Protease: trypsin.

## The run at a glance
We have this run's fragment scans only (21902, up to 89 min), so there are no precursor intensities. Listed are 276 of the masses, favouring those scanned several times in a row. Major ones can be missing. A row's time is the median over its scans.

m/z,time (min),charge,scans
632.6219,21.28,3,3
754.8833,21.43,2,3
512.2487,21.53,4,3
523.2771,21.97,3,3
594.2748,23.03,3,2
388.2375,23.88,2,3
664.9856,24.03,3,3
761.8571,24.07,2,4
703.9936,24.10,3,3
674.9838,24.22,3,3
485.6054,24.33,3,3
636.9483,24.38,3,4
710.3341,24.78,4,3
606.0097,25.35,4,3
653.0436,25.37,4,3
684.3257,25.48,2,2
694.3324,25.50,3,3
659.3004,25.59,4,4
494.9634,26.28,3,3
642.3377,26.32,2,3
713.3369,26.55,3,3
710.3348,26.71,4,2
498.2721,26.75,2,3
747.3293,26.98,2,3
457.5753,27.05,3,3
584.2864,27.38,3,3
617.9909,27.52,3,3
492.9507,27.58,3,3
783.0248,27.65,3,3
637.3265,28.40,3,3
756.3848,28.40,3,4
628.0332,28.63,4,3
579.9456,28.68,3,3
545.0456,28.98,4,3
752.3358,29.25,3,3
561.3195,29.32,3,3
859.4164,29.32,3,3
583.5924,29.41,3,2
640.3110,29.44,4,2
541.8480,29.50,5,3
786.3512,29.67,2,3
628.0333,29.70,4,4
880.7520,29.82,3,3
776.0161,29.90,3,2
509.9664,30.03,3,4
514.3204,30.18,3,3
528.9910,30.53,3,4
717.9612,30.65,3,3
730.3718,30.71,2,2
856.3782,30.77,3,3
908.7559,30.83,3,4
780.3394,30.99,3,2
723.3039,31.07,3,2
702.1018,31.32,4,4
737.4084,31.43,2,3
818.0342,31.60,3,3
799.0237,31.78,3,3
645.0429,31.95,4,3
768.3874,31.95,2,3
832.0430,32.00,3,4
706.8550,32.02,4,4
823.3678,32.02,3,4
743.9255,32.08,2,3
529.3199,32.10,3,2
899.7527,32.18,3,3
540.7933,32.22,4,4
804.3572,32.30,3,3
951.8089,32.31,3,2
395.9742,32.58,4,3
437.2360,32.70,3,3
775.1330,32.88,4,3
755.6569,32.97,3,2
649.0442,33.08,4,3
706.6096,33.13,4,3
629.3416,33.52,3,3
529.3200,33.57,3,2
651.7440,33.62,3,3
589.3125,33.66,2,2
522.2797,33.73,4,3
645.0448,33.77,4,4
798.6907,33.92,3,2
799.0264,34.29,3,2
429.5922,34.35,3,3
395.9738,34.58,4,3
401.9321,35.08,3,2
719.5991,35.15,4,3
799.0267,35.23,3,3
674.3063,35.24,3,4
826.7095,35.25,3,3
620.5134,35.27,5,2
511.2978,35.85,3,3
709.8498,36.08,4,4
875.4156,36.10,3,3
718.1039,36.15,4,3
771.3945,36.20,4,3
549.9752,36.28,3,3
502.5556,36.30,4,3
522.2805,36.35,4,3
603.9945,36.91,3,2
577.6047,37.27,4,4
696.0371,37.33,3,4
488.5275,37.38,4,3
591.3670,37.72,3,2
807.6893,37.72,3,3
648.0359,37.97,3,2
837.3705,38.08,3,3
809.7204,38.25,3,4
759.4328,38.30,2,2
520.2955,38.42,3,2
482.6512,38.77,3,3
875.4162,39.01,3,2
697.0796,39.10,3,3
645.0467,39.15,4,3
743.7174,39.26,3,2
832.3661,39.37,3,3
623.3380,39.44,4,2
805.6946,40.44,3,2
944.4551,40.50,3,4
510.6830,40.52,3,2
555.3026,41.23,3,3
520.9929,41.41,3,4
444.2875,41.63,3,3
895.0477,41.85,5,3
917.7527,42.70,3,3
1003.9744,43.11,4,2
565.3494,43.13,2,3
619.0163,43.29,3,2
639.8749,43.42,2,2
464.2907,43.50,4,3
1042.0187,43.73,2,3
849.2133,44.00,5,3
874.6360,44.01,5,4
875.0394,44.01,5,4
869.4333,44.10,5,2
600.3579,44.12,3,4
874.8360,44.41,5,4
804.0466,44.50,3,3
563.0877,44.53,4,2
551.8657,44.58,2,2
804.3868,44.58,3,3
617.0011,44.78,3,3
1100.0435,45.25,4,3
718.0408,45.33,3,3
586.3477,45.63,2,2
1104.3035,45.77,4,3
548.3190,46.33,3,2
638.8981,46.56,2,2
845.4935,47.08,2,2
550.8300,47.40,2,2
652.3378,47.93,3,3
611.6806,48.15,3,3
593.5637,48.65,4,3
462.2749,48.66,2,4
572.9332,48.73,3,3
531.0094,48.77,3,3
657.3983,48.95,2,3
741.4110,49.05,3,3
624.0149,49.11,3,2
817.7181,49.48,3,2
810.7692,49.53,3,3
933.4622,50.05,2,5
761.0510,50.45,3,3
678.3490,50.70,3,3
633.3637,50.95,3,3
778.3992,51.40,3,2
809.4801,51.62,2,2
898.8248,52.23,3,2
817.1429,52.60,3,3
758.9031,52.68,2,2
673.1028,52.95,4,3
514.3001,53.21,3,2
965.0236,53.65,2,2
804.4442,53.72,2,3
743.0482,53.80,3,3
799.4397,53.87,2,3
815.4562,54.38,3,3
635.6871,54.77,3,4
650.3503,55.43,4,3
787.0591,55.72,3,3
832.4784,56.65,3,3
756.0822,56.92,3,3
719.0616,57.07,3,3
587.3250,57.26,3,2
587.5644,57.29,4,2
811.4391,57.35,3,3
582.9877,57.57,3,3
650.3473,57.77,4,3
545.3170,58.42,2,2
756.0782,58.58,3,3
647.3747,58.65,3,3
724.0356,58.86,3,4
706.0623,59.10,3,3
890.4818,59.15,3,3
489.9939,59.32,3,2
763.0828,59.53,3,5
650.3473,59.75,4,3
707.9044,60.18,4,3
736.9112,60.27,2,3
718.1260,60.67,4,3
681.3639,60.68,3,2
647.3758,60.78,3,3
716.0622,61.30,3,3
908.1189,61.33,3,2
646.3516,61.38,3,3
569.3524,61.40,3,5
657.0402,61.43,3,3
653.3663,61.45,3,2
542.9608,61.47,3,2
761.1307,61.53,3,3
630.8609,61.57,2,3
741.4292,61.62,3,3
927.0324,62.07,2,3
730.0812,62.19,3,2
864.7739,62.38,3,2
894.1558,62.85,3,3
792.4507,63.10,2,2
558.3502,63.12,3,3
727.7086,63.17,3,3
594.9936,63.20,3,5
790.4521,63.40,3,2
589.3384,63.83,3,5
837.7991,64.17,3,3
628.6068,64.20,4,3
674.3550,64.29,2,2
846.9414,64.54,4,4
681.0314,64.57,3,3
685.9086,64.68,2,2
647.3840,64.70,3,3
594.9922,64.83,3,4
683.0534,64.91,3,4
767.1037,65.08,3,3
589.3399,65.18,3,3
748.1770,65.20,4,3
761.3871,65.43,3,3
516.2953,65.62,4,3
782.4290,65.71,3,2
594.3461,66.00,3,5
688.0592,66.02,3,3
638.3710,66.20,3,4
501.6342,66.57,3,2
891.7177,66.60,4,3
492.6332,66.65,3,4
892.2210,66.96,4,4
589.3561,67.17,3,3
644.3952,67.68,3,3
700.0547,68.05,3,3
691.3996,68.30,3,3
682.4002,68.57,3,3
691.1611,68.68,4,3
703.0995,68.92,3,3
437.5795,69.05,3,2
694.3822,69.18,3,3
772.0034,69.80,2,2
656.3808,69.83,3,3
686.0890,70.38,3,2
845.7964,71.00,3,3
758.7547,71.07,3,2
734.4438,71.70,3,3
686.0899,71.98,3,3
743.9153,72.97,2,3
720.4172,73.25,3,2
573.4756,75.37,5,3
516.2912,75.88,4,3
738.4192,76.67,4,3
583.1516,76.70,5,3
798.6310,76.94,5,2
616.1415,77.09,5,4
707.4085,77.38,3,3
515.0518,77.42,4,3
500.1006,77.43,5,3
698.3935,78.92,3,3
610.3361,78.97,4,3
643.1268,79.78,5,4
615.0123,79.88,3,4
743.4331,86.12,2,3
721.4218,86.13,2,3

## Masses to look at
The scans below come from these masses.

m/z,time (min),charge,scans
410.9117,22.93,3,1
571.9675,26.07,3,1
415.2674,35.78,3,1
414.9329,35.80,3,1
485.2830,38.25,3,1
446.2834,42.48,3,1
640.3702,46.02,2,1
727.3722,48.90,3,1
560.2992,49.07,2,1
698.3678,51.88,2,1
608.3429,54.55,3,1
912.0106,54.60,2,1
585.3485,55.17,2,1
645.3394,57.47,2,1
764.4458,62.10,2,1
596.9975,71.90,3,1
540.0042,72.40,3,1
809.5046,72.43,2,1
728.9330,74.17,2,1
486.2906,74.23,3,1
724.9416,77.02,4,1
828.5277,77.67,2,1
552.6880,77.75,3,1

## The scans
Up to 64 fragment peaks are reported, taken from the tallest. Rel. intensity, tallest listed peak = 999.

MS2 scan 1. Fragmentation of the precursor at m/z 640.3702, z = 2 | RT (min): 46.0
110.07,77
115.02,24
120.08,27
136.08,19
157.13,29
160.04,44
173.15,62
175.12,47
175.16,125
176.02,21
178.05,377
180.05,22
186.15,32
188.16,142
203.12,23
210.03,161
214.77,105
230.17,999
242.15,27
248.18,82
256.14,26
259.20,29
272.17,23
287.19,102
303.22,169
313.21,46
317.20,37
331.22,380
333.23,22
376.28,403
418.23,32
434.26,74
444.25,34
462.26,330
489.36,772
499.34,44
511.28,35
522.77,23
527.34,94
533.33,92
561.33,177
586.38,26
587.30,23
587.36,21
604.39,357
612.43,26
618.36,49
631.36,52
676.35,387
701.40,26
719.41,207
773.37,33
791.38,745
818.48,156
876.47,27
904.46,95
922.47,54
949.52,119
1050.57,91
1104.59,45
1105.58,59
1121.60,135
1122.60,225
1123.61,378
Peaks accounted for: intact tag = 230.17; y(2) = 489.36; b(5) = 791.38; y(1) = 376.28; b(4) = 676.35; b(1) = 331.22; y(3) = 604.39; b(2) = 462.26; y(4) = 719.41; b(3) = 561.33; a(1) = 303.22; y(5) = 818.48; y(6) = 949.52; b(6) = 904.46; a(3) = 533.33; a(2) = 434.26; prec-H2O++ = 631.36; b(2)-H2O = 444.25; b(5)-H2O = 773.37; a(6) = 876.47; y(4)-H2O = 701.40; y(3)-H2O = 586.38; y(3)-NH3 = 587.36
Match: (+229.16)-TMVDDLK(+229.16), probability 0.99

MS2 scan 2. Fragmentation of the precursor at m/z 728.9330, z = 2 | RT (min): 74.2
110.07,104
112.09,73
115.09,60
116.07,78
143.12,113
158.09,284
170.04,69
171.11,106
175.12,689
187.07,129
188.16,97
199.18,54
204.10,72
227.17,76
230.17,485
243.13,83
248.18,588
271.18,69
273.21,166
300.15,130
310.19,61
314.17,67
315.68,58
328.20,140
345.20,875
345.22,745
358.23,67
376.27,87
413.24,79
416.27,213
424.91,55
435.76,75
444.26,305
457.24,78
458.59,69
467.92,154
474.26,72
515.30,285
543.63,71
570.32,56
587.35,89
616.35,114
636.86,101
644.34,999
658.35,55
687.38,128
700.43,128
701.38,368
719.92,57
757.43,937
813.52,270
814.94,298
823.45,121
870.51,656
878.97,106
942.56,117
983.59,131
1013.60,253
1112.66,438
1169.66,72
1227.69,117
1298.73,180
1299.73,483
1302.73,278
Peaks accounted for: b(4) = 644.34; b(5) = 757.43; b(1) = 345.20; y(3) = 345.22; y(1) = 175.12; b(6) = 870.51; intact tag = 230.17; b(2) = 444.26; b(3) = 515.30; y(1)-NH3 = 158.09; y(7) = 813.52; y(9) = 1013.60; a(2) = 416.27; y(3)-NH3 = 328.20; b(7) = 983.59; int. VAE = 300.15; int. EG = 187.07; y(6) = 700.43; y(8) = 942.56; a(4) = 616.35; int. VA-CO = 143.12; int. VA = 171.11; y(5) = 587.35; int. EI = 243.13; int. VAEI = 413.24; y(4)-NH3 = 457.24; int. IL = 227.17; imm(R-NH3) = 112.09; y(4) = 474.26; b(9) = 1169.66; y(2)-NH3 = 271.18; int. AEI = 314.17; prec-H2O++ = 719.92; y(5)-NH3 = 570.32; int. IL-CO = 199.18
Match: (+229.16)-DVAEILLEGLR, probability 0.99

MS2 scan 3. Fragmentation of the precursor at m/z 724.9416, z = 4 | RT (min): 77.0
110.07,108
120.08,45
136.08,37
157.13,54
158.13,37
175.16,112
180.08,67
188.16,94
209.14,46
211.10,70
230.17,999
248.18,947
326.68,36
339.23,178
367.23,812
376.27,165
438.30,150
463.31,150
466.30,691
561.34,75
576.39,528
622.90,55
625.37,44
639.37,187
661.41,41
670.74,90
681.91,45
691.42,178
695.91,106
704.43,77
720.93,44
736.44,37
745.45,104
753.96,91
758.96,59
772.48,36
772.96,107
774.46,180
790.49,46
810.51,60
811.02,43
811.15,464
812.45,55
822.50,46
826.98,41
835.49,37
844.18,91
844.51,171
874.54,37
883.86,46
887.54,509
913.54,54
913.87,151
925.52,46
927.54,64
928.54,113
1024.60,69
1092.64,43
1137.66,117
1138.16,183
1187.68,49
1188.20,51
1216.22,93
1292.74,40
Peaks accounted for: nothing assigned
Match: none found

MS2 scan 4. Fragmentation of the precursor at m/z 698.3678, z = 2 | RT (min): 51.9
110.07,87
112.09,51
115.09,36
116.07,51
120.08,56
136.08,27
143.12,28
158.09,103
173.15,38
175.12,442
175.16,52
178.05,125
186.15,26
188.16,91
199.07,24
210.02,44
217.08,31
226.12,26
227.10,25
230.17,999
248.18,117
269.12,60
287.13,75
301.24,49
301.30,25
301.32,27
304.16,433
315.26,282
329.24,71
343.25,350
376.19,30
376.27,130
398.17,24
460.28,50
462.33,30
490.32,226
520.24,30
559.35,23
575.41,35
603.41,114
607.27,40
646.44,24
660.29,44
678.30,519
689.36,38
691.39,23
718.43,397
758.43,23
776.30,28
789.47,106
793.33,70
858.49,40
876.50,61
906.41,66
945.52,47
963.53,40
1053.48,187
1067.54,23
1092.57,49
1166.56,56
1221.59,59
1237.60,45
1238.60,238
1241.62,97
Peaks accounted for: intact tag = 230.17; y(6) = 678.30; y(1) = 175.12; y(2) = 304.16; b(4) = 718.43; b(1) = 343.25; a(1) = 315.26; b(2) = 490.32; y(9) = 1053.48; b(3) = 603.41; b(5) = 789.47; y(1)-NH3 = 158.09; y(2)-NH3 = 287.13; y(7) = 793.33; y(8) = 906.41; b(6) = 876.50; imm(F) = 120.08; imm(R-NH3) = 112.09; b(8) = 1092.57; b(7)-H2O = 945.52; y(6)-H2O = 660.29; y(5) = 607.27; b(6)-H2O = 858.49; b(7) = 963.53; prec-H2O++ = 689.36; a(3) = 575.41; int. SE = 217.08; a(2) = 462.33; y(4) = 520.24; int. FLD = 376.19; y(7)-NH3 = 776.30; int. SE-H2O = 199.07
Match: (+229.16)-IFLDASSEER, probability 0.99

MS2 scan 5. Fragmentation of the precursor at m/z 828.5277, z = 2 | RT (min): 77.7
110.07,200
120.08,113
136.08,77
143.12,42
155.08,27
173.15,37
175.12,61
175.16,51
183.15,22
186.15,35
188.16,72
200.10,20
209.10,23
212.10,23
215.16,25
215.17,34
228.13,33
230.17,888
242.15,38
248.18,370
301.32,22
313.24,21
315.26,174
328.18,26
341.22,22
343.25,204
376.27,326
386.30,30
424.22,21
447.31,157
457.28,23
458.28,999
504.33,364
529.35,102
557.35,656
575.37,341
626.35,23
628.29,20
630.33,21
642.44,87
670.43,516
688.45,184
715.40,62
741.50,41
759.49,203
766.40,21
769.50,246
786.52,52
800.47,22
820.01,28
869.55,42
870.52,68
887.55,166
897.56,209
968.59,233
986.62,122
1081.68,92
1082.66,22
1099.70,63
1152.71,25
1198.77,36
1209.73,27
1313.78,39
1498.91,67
Peaks accounted for: b(2) = 458.28; intact tag = 230.17; b(3) = 557.35; b(4) = 670.43; y(3) = 504.33; y(4) = 575.37; y(1) = 376.27; b(5) = 769.50; b(7) = 968.59; b(6) = 897.56; b(1) = 343.25; y(6) = 759.49; y(5) = 688.45; a(1) = 315.26; y(7) = 887.55; y(2) = 447.31; y(8) = 986.62; a(3) = 529.35; b(8) = 1081.68; a(4) = 642.44; y(7)-NH3 = 870.52; y(9) = 1099.70; a(5) = 741.50; y(11) = 1313.78; int. LAG = 242.15; y(10) = 1198.77; int. VQ = 228.13; prec-NH3++ = 820.01; b(10) = 1209.73; int. DVI = 328.18; b(9) = 1152.71; int. IVQ = 341.22; y(9)-NH3 = 1082.66; int. QA = 200.10
Match: (+229.16)-IDVIVQALAGAK(+229.16), probability 0.99

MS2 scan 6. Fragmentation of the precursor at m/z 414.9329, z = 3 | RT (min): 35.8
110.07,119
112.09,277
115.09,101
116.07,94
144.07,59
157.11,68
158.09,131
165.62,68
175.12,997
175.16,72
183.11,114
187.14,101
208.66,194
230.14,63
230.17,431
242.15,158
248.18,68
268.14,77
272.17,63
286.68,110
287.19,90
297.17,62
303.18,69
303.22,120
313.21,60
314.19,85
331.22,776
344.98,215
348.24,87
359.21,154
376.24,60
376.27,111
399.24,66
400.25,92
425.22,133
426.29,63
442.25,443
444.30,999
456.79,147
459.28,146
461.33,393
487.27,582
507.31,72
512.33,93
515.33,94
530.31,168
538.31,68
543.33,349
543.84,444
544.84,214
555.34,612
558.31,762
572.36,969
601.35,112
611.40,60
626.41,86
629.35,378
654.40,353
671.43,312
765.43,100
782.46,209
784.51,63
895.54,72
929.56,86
Peaks accounted for: b(2) = 444.30; y(1) = 175.12; b(3) = 572.36; b(1) = 331.22; b(3)-NH3 = 555.34; y(3)-NH3 = 442.25; intact tag = 230.17; b(4)-NH3 = 654.40; b(4) = 671.43; imm(R-NH3) = 112.09; y(6)-NH3 = 782.46; int. IQ = 242.15; y(7)++ = 456.79; y(3) = 459.28; y(1)-NH3 = 158.09; a(1) = 303.22; y(4)++ = 286.68; y(6)++ = 400.25; y(2)-NH3 = 314.19; b(6)-NH3 = 895.54; y(1)-H2O = 157.11; b(5) = 784.51; y(3)++ = 230.14; b(2)-H2O = 426.29; y(2)-H2O = 313.21
Match: (+229.16)-TIQVLQRR, probability 0.99

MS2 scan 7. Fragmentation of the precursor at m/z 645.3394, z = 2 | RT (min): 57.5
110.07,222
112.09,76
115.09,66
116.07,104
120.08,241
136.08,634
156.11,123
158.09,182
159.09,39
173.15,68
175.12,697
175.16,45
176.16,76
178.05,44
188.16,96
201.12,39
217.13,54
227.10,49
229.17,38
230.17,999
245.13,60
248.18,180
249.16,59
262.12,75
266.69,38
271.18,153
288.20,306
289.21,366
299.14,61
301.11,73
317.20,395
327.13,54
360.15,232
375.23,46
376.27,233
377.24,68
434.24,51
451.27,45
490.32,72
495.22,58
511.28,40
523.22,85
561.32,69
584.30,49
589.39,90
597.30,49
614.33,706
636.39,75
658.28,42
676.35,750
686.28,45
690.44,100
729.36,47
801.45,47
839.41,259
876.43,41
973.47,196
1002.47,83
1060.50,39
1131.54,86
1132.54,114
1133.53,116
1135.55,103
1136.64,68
Peaks accounted for: intact tag = 230.17; b(4) = 676.35; y(4) = 614.33; y(1) = 175.12; imm(Y) = 136.08; b(1) = 317.20; a(1) = 289.21; y(2) = 288.20; b(5) = 839.41; imm(F) = 120.08; int. PFD = 360.15; y(7) = 973.47; y(1)-NH3 = 158.09; y(2)-NH3 = 271.18; int. PFDY = 523.22; b(6) = 1002.47; imm(R-NH3) = 112.09; b(3) = 561.32; int. YY-CO = 299.14; int. PF = 245.13; int. PF-CO = 217.13; int. YY = 327.13; y(3)-NH3 = 434.24; y(4)-NH3 = 597.30; y(5) = 729.36; int. PFDYY = 686.28; y(3) = 451.27; y(6) = 876.43
Match: (+229.16)-SPFDYYLR, probability 0.99

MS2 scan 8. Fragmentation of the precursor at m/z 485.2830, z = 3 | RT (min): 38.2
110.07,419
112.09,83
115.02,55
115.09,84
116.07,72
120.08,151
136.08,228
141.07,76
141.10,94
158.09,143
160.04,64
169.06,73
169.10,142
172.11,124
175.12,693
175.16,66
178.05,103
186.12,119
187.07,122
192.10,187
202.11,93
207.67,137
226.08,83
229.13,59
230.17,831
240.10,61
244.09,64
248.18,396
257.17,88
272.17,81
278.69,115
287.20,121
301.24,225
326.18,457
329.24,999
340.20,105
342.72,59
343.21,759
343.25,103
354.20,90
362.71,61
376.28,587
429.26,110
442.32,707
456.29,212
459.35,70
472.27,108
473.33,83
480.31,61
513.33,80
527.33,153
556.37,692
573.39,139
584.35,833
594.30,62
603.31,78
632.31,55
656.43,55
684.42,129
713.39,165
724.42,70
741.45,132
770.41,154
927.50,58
Peaks accounted for: b(1) = 329.24; y(6) = 584.35; intact tag = 230.17; y(3) = 343.21; b(2) = 442.32; y(1) = 175.12; b(3) = 556.37; y(3)-NH3 = 326.18; a(1) = 301.24; y(4) = 456.29; y(7) = 713.39; y(8) = 770.41; y(5) = 527.33; y(1)-NH3 = 158.09; int. PA = 169.10; b(5) = 741.45; b(4) = 684.42; y(3)++ = 172.11; int. GE = 187.07; int. PA-CO = 141.10; int. GEG-H2O = 226.08; imm(R-NH3) = 112.09; int. GE-H2O = 169.06; b(5)-NH3 = 724.42; int. GEG = 244.09; y(2)-NH3 = 229.13; b(7) = 927.50; a(4) = 656.43
Match: (+229.16)-VINQGEGAIPAR, probability 0.99

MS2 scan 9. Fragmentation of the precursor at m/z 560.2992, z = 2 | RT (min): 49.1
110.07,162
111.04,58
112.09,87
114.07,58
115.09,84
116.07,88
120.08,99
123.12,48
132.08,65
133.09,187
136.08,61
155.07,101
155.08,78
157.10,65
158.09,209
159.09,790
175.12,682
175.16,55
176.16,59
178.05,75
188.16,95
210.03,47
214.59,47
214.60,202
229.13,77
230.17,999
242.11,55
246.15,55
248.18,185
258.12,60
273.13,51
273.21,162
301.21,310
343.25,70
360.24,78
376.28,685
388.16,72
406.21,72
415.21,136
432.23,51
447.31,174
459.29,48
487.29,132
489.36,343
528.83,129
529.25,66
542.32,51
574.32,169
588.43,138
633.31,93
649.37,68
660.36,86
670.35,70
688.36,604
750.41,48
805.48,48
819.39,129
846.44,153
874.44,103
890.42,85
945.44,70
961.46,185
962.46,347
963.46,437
Peaks accounted for: intact tag = 230.17; imm(W) = 159.09; y(1) = 175.12; b(4) = 688.36; b(1) = 301.21; y(1)-NH3 = 158.09; b(3) = 574.32; a(1) = 273.21; a(5) = 846.44; y(3)-NH3 = 415.21; b(2) = 487.29; y(6) = 819.39; b(5) = 874.44; y(5) = 633.31; imm(R-NH3) = 112.09; a(4) = 660.36; y(2)-NH3 = 229.13; int. WSN = 388.16; b(4)-H2O = 670.35; y(4)-NH3 = 529.25; y(2) = 246.15; y(3) = 432.23; a(2) = 459.29
Match: (+229.16)-AWSNWAR, probability 0.85; alternatively another sequence or form, probability 0.15

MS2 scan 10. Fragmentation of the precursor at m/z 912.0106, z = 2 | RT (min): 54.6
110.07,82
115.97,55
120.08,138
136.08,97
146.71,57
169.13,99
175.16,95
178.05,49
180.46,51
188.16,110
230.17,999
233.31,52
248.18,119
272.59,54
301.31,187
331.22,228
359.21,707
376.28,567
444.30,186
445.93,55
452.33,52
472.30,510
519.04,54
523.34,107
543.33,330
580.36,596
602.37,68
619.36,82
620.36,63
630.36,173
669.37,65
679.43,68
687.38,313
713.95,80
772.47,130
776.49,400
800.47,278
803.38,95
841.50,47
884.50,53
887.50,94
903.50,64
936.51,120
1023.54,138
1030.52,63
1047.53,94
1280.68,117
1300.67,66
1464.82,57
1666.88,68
Peaks accounted for: intact tag = 230.17; b(1) = 359.21; y(3) = 580.36; y(1) = 376.28; b(2) = 472.30; y(5) = 776.49; b(3) = 543.33; b(5) = 687.38; b(6) = 800.47; a(1) = 331.22; a(2) = 444.30; b(4) = 630.36; y(7) = 1023.54; imm(F) = 120.08; a(6) = 772.47; y(6) = 936.51; y(10) = 1280.68; y(2) = 523.34; b(8) = 1047.53; b(7) = 887.50; y(4) = 679.43; a(4) = 602.37; b(11) = 1300.67; b(5)-H2O = 669.37; prec-NH3++ = 903.50; y(12) = 1464.82
Match: (+229.16)-ELASGLSC(+57.02)PVGFK(+229.16), probability 0.99

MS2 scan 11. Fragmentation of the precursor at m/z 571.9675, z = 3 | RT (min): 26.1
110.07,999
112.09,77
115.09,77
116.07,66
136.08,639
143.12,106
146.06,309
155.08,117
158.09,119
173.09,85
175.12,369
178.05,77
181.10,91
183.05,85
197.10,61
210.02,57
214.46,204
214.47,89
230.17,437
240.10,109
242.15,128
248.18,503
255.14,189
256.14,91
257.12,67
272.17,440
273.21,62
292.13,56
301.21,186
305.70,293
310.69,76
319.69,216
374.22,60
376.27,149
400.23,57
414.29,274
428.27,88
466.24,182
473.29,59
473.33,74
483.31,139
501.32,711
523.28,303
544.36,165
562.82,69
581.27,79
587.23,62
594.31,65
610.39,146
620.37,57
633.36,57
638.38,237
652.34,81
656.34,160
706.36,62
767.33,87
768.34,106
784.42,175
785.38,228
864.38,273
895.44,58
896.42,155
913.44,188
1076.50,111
Peaks accounted for: imm(H) = 110.07; b(3) = 501.32; imm(Y) = 136.08; y(2) = 272.17; intact tag = 230.17; y(1) = 175.12; b(2) = 414.29; b(4) = 638.38; y(6) = 785.38; b(4)++ = 319.69; y(2)-NH3 = 255.14; y(7) = 913.44; b(1) = 301.21; y(5) = 656.34; y(7)-NH3 = 896.42; a(4) = 610.39; b(3)-H2O = 483.31; y(1)-NH3 = 158.09; y(8) = 1076.50; imm(R-NH3) = 112.09; b(4)-H2O++ = 310.69; a(3) = 473.33; int. QQ = 257.12; a(1) = 273.21; y(7)-H2O = 895.44; y(3) = 400.23; b(4)-H2O = 620.37; int. YQ = 292.13
Match: (+229.16)-AISHYQEQQQPR, probability 0.99

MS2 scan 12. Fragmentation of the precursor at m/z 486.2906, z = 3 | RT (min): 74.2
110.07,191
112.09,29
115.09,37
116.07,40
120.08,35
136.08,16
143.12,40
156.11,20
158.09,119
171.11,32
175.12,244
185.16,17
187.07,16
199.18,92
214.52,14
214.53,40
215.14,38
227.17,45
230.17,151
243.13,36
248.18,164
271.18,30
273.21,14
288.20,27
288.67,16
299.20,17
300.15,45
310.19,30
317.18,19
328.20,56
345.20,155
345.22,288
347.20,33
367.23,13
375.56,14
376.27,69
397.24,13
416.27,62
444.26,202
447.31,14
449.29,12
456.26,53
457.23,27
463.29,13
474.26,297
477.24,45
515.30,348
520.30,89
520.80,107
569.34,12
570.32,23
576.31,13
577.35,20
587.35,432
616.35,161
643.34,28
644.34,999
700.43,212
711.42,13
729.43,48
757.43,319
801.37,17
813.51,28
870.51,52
Same neutral mass as scan 2, at another charge and at about the same time. Recurring here: scan 2's b(5), b(6), y(1), y(3), y(4), y(5), y(6) and y(7).
Peaks accounted for: b(4) = 644.34; y(5) = 587.35; b(3) = 515.30; b(5) = 757.43; y(4) = 474.26; y(3) = 345.22; y(1) = 175.12; y(6) = 700.43; b(2) = 444.26; a(4) = 616.35; b(1) = 345.20; intact tag = 230.17; y(1)-NH3 = 158.09; int. IL-CO = 199.18; a(2) = 416.27; y(3)-NH3 = 328.20; y(4)-H2O = 456.26; b(6) = 870.51; a(5) = 729.43; int. IL = 227.17; int. VAE = 300.15; int. VA-CO = 143.12; int. EI-CO = 215.14; int. EI = 243.13; int. VA = 171.11; y(2)-NH3 = 271.18; imm(R-NH3) = 112.09; y(7) = 813.51; y(2) = 288.20; y(4)-NH3 = 457.23; y(5)-NH3 = 570.32; int. EG = 187.07; y(5)-H2O = 569.34
Match: (+229.16)-DVAEILLEGLR, probability 0.99

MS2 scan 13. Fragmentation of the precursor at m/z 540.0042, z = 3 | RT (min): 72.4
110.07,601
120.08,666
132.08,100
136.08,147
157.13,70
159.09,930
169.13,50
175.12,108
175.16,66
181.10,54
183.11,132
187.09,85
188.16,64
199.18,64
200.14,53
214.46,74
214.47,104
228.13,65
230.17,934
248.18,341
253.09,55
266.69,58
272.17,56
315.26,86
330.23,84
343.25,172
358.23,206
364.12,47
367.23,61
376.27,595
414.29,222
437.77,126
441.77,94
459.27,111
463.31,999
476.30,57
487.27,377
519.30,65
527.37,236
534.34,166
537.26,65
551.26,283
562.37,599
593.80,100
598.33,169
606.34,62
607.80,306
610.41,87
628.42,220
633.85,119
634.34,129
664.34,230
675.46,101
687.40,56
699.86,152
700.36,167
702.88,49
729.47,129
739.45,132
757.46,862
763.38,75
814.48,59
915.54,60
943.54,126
Peaks accounted for: y(2) = 463.31; intact tag = 230.17; imm(W) = 159.09; b(5) = 757.46; y(3) = 562.37; y(1) = 376.27; b(3) = 527.37; b(2) = 414.29; b(4) = 628.42; b(1) = 343.25; b(5)-H2O = 739.45; a(5) = 729.47; b(6) = 943.54; y(4) = 675.46; b(4)-H2O = 610.41; a(1) = 315.26; a(6) = 915.54
Match: (+229.16)-LALTEWLVSK(+229.16), probability 0.99

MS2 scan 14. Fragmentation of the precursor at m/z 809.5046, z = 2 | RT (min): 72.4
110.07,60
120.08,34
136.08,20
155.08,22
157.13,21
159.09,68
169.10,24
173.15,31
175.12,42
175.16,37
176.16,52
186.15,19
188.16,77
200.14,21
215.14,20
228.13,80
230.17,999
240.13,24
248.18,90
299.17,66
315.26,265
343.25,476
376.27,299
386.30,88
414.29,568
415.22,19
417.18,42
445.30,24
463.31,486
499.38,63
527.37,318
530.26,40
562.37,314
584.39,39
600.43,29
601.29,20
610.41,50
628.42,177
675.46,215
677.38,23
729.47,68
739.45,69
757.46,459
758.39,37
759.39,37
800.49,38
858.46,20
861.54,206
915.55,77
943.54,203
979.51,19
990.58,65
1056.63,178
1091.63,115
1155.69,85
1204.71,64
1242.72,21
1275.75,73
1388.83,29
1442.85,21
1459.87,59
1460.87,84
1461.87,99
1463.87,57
The same neutral mass as scan 13, in a different charge state and at about the same time. Recurring here: scan 13's b(3), b(4), b(5), b(6), y(1), y(2), y(3) and y(4).
Peaks accounted for: intact tag = 230.17; b(2) = 414.29; y(2) = 463.31; b(1) = 343.25; b(5) = 757.46; b(3) = 527.37; y(3) = 562.37; y(1) = 376.27; a(1) = 315.26; y(4) = 675.46; y(5) = 861.54; b(6) = 943.54; b(7) = 1056.63; b(4) = 628.42; y(7) = 1091.63; a(2) = 386.30; b(8) = 1155.69; a(6) = 915.55; y(9) = 1275.75; b(5)-H2O = 739.45; a(5) = 729.47; imm(W) = 159.09; y(6) = 990.58; y(8) = 1204.71; a(3) = 499.38; b(4)-H2O = 610.41; int. TEW = 417.18; int. LTEW = 530.26; prec-H2O++ = 800.49; a(4) = 600.43; y(2)-H2O = 445.30; b(9) = 1242.72; int. LT = 215.14; int. ALTE = 415.22
Match: (+229.16)-LALTEWLVSK(+229.16), probability 0.99

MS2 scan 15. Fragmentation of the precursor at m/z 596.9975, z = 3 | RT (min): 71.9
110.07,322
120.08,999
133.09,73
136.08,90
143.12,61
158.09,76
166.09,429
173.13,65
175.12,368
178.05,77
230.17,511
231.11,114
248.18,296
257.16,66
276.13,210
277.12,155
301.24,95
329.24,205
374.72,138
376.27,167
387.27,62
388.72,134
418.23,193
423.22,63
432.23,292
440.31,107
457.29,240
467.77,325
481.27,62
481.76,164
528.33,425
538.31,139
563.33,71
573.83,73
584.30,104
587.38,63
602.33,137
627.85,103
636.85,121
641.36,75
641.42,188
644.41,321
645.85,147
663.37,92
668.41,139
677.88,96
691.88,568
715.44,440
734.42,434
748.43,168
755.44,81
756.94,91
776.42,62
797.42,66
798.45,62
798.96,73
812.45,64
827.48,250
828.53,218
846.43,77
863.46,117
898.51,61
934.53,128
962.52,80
Peaks accounted for: imm(F) = 120.08; b(12)++ = 691.88; intact tag = 230.17; y(1) = 166.09; b(3) = 528.33; b(6) = 827.48; b(2) = 457.29; y(2)-H2O = 276.13; b(1) = 329.24; b(4) = 641.42; b(13)++ = 748.43; y(2)-NH3 = 277.12; b(10)++ = 627.85; a(1) = 301.24; b(11)++ = 663.37; b(9)++ = 563.33; b(14)++ = 812.45; b(7) = 898.51
Match: (+229.16)-VQALADAAREAGLQF, probability 0.99
Likely also present: (+229.16)-RFGGESVLAGSIIVR [z=3] - y(1) = 175.12; y(3) = 387.27; y(5) = 587.38; y(6) = 644.41; y(7) = 715.44; b(5) = 776.42; y(8) = 828.53; b(6) = 863.46; b(7) = 962.52

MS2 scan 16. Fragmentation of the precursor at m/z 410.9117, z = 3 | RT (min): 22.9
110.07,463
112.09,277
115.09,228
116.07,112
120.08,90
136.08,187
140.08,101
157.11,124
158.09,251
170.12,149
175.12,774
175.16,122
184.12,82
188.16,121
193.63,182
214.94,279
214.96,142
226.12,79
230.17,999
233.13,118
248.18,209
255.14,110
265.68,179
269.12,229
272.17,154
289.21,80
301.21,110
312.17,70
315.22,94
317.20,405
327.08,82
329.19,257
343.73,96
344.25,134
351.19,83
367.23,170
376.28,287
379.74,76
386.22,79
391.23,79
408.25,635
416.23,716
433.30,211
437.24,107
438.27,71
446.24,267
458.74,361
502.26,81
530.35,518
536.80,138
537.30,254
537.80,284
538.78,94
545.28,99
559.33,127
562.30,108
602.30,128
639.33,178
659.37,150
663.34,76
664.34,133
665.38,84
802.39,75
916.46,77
Peaks accounted for: intact tag = 230.17; b(2) = 416.23; y(5)++ = 408.25; y(3) = 530.35; y(1) = 376.28; imm(R-NH3) = 112.09; y(2) = 433.30; y(3)++ = 265.68; b(1) = 301.21; b(3) = 545.28; y(4)++ = 343.73; b(4)++ = 351.19
Match: (+229.16)-ADERPGK(+229.16), probability 0.99

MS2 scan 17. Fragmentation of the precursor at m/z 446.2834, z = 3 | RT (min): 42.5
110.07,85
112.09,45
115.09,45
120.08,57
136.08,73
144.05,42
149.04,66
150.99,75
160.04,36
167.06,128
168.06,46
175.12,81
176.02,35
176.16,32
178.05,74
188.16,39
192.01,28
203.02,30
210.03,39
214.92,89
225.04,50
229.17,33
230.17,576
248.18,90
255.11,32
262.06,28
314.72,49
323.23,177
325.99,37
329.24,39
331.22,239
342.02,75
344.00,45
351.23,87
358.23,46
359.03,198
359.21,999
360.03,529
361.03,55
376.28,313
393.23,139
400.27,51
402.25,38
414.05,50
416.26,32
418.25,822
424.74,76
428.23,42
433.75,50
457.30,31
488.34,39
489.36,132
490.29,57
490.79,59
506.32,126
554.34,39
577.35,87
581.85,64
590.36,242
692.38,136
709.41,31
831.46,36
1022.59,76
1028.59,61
Peaks accounted for: intact tag = 230.17; y(1) = 376.28; y(3)++ = 323.23; b(1) = 393.23; b(4) = 692.38; y(2) = 489.36; b(2) = 506.32; b(3) = 577.35; b(5)++ = 424.74; imm(Y) = 136.08; y(3)-NH3++ = 314.72; imm(R-NH3) = 112.09; b(5)-NH3 = 831.46; y(5)++ = 416.26
Match: (+229.16)-YLADRLK(+229.16), probability 0.99

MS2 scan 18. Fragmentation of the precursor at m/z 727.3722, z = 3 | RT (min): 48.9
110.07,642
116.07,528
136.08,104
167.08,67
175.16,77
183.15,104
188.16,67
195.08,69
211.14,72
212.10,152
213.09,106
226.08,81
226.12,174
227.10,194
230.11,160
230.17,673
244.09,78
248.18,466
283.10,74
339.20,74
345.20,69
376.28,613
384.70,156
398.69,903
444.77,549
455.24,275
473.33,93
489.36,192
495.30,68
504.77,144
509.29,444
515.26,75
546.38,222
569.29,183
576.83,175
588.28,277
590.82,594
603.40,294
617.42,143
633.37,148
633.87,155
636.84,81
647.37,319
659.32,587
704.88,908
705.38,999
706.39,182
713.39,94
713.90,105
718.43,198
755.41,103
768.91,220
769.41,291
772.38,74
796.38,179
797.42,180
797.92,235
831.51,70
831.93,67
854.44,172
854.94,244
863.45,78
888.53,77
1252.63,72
Peaks accounted for: b(7)++ isotope = 705.38; b(7)++ = 704.88; intact tag = 230.17; b(5)++ = 590.82; b(3)++ = 444.77; y(1) = 116.07; b(4)++ = 509.29; b(6)++ = 647.37; b(8)++ isotope = 769.41; b(10)++ isotope = 854.94; b(9)++ isotope = 797.92; b(8)++ = 768.91; y(2)-NH3 = 227.10; b(9)++ = 797.42; y(2)-H2O = 226.12; b(10)++ = 854.44; imm(Y) = 136.08; b(3) = 888.53
Match: (+229.16)-WK(+229.16)DEYLDQGNQTQP, probability 0.99

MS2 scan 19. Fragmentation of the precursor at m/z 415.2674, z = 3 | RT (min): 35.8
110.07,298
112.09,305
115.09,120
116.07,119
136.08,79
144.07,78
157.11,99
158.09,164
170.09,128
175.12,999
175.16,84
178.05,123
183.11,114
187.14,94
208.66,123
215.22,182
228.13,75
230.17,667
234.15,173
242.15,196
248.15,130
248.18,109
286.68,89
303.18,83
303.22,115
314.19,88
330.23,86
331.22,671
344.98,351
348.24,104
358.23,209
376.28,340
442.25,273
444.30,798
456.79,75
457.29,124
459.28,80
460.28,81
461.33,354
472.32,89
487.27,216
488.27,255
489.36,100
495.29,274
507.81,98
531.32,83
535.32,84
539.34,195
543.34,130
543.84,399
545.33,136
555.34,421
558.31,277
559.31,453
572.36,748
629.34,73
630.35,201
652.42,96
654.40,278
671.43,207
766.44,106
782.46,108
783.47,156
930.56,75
Peaks accounted for: y(1) = 175.12; b(2) = 444.30; b(3) = 572.36; b(1) = 331.22; intact tag = 230.17; b(3)-NH3 = 555.34; imm(R-NH3) = 112.09; b(4)-NH3 = 654.40; y(3)-NH3 = 442.25; b(4) = 671.43; y(1)-NH3 = 158.09; y(6)-NH3 isotope = 783.47; y(7)++ isotope = 457.29; a(1) = 303.22; y(6)-NH3 = 782.46; y(1)-H2O = 157.11; y(4)++ = 286.68; y(2)-NH3 = 314.19; y(3) = 459.28; y(7)++ = 456.79
Match: (+229.16)-TIQVLQRR isolated at M+1, probability 0.99

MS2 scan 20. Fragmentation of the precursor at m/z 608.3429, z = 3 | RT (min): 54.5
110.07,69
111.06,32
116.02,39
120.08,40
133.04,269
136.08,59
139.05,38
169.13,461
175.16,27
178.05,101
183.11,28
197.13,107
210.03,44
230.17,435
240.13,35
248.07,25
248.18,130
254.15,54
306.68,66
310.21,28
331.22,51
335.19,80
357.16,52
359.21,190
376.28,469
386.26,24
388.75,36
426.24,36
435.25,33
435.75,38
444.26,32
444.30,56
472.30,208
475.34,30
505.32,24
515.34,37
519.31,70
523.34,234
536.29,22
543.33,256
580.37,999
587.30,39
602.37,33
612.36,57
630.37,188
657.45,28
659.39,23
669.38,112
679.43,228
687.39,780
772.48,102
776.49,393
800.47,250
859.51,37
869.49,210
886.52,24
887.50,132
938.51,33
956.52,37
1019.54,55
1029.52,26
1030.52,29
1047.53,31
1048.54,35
The same neutral mass as scan 10, at another charge and at about the same time. The peaks in common include that scan's b(6), b(7), b(8), y(1), y(2), y(3), y(4) and y(5).
Peaks accounted for: y(3) = 580.37; b(5) = 687.39; y(1) = 376.28; int. PV-CO = 169.13; intact tag = 230.17; y(5) = 776.49; imm(C(cam)) = 133.04; b(3) = 543.33; b(6) = 800.47; y(2) = 523.34; y(4) = 679.43; b(7)-H2O = 869.49; b(2) = 472.30; b(1) = 359.21; b(4) = 630.37; b(7) = 887.50; b(5)-H2O = 669.38; int. PV = 197.13; a(6) = 772.48; b(4)-H2O = 612.36; a(2) = 444.30; a(8) = 1019.54; int. PVG = 254.15; int. C(+57.02)PV = 357.16; a(1) = 331.22; imm(F) = 120.08; a(3) = 515.34; a(7) = 859.51; y(5)++ = 388.75; b(8) isotope = 1048.54; a(4) = 602.37; b(8) = 1047.53; b(8)-H2O isotope = 1030.52; b(8)-H2O = 1029.52; int. SC(+57.02) = 248.07; a(5) = 659.39
Match: (+229.16)-ELASGLSC(+57.02)PVGFK(+229.16), probability 0.99

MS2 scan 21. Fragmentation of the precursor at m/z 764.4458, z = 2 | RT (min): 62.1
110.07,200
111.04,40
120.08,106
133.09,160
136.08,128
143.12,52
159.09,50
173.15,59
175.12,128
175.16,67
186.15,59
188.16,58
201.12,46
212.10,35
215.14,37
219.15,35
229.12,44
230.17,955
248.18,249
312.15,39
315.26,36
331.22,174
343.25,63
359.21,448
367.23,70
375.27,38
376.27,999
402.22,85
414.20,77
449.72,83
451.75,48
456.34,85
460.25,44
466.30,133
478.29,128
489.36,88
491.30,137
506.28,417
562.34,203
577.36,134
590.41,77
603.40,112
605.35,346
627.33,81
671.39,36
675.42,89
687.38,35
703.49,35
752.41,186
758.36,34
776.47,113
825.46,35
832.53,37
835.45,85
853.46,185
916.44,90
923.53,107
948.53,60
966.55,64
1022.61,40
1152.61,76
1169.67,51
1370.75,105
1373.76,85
Peaks accounted for: y(1) = 376.27; intact tag = 230.17; b(1) = 359.21; b(2) = 506.28; b(3) = 605.35; y(3) = 562.34; b(4) = 752.41; b(5) = 853.46; a(1) = 331.22; y(2) = 491.30; a(3) = 577.36; a(2) = 478.29; y(5) = 776.47; y(6) = 923.53; imm(F) = 120.08; y(4) = 675.42; b(5)-H2O = 835.45; b(8) = 1152.61; b(6) = 966.55; b(6)-H2O = 948.53; y(8) = 1169.67; y(7) = 1022.61; int. TI = 215.14; a(5) = 825.46
Match: (+229.16)-EFVFTIADK(+229.16), probability 0.99

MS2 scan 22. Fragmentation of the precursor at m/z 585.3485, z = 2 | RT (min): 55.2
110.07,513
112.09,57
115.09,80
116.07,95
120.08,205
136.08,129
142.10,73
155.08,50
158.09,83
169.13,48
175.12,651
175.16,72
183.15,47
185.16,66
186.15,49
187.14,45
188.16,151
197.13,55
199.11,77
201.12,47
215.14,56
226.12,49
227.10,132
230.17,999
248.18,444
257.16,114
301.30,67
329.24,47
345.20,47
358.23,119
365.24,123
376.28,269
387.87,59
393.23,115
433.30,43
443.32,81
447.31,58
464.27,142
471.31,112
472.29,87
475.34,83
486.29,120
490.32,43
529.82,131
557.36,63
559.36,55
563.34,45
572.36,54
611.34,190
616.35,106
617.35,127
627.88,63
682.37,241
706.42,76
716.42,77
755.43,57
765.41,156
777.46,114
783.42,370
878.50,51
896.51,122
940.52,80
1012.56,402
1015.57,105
Peaks accounted for: intact tag = 230.17; y(1) = 175.12; b(5) = 783.42; b(4) = 682.37; imm(F) = 120.08; b(3) = 611.34; b(5)-H2O = 765.41; b(2) = 464.27; imm(Y) = 136.08; a(1) = 365.24; b(6) = 896.51; b(1) = 393.23; y(7) = 777.46; y(2)-NH3 = 257.16; y(1)-NH3 = 158.09; y(6) = 706.42; a(5) = 755.43; imm(R-NH3) = 112.09; y(5) = 559.36; b(6)-H2O = 878.50
Match: (+229.16)-YAFATLVR, probability 0.99

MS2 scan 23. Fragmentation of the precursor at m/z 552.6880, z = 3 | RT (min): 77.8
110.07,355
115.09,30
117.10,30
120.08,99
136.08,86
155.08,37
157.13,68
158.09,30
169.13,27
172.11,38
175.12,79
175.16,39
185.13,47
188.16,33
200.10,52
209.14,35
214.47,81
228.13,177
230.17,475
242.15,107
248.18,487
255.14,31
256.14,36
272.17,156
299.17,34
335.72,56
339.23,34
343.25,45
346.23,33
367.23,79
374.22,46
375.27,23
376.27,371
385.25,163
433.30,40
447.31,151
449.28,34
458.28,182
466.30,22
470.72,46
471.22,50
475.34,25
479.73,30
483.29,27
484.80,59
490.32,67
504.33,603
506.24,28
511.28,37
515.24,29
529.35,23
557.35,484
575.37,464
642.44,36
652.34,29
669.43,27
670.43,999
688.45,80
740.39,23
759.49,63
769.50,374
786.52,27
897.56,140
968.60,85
The same neutral mass as scan 5, in a different charge state and at about the same time. Recurring here: scan 5's b(6), b(7), y(1), y(2), y(3), y(4), y(5) and y(6).
Peaks accounted for: b(4) = 670.43; y(3) = 504.33; b(3) = 557.35; intact tag = 230.17; y(4) = 575.37; b(5) = 769.50; y(1) = 376.27; b(2) = 458.28; int. VQ = 228.13; y(2) = 447.31; b(6) = 897.56; b(7) = 968.60; y(5) = 688.45; int. AL-CO = 157.13; y(6) = 759.49; int. QA = 200.10; int. AL = 185.13; b(1) = 343.25; int. QA-CO = 172.11; a(4) = 642.44; int. VQA = 299.17; a(3) = 529.35
Match: (+229.16)-IDVIVQALAGAK(+229.16), probability 0.99

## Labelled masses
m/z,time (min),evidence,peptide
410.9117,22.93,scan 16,(+229.16)-ADERPGK(+229.16)
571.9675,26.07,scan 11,(+229.16)-AISHYQEQQQPR
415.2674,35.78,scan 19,(+229.16)-TIQVLQRR isolated at M+1
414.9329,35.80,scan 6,(+229.16)-TIQVLQRR
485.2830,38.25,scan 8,(+229.16)-VINQGEGAIPAR
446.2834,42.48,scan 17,(+229.16)-YLADRLK(+229.16)
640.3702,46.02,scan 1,(+229.16)-TMVDDLK(+229.16)
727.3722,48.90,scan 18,(+229.16)-WK(+229.16)DEYLDQGNQTQP
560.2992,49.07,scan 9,(+229.16)-AWSNWAR
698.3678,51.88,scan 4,(+229.16)-IFLDASSEER
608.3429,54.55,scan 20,(+229.16)-ELASGLSC(+57.02)PVGFK(+229.16)
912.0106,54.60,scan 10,(+229.16)-ELASGLSC(+57.02)PVGFK(+229.16)
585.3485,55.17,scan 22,(+229.16)-YAFATLVR
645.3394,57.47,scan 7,(+229.16)-SPFDYYLR
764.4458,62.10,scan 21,(+229.16)-EFVFTIADK(+229.16)
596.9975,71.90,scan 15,(+229.16)-VQALADAAREAGLQF
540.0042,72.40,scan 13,(+229.16)-LALTEWLVSK(+229.16)
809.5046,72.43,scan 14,(+229.16)-LALTEWLVSK(+229.16)
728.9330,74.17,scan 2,(+229.16)-DVAEILLEGLR
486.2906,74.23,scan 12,(+229.16)-DVAEILLEGLR
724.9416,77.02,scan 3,unassigned
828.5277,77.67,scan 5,(+229.16)-IDVIVQALAGAK(+229.16)
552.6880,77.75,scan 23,(+229.16)-IDVIVQALAGAK(+229.16)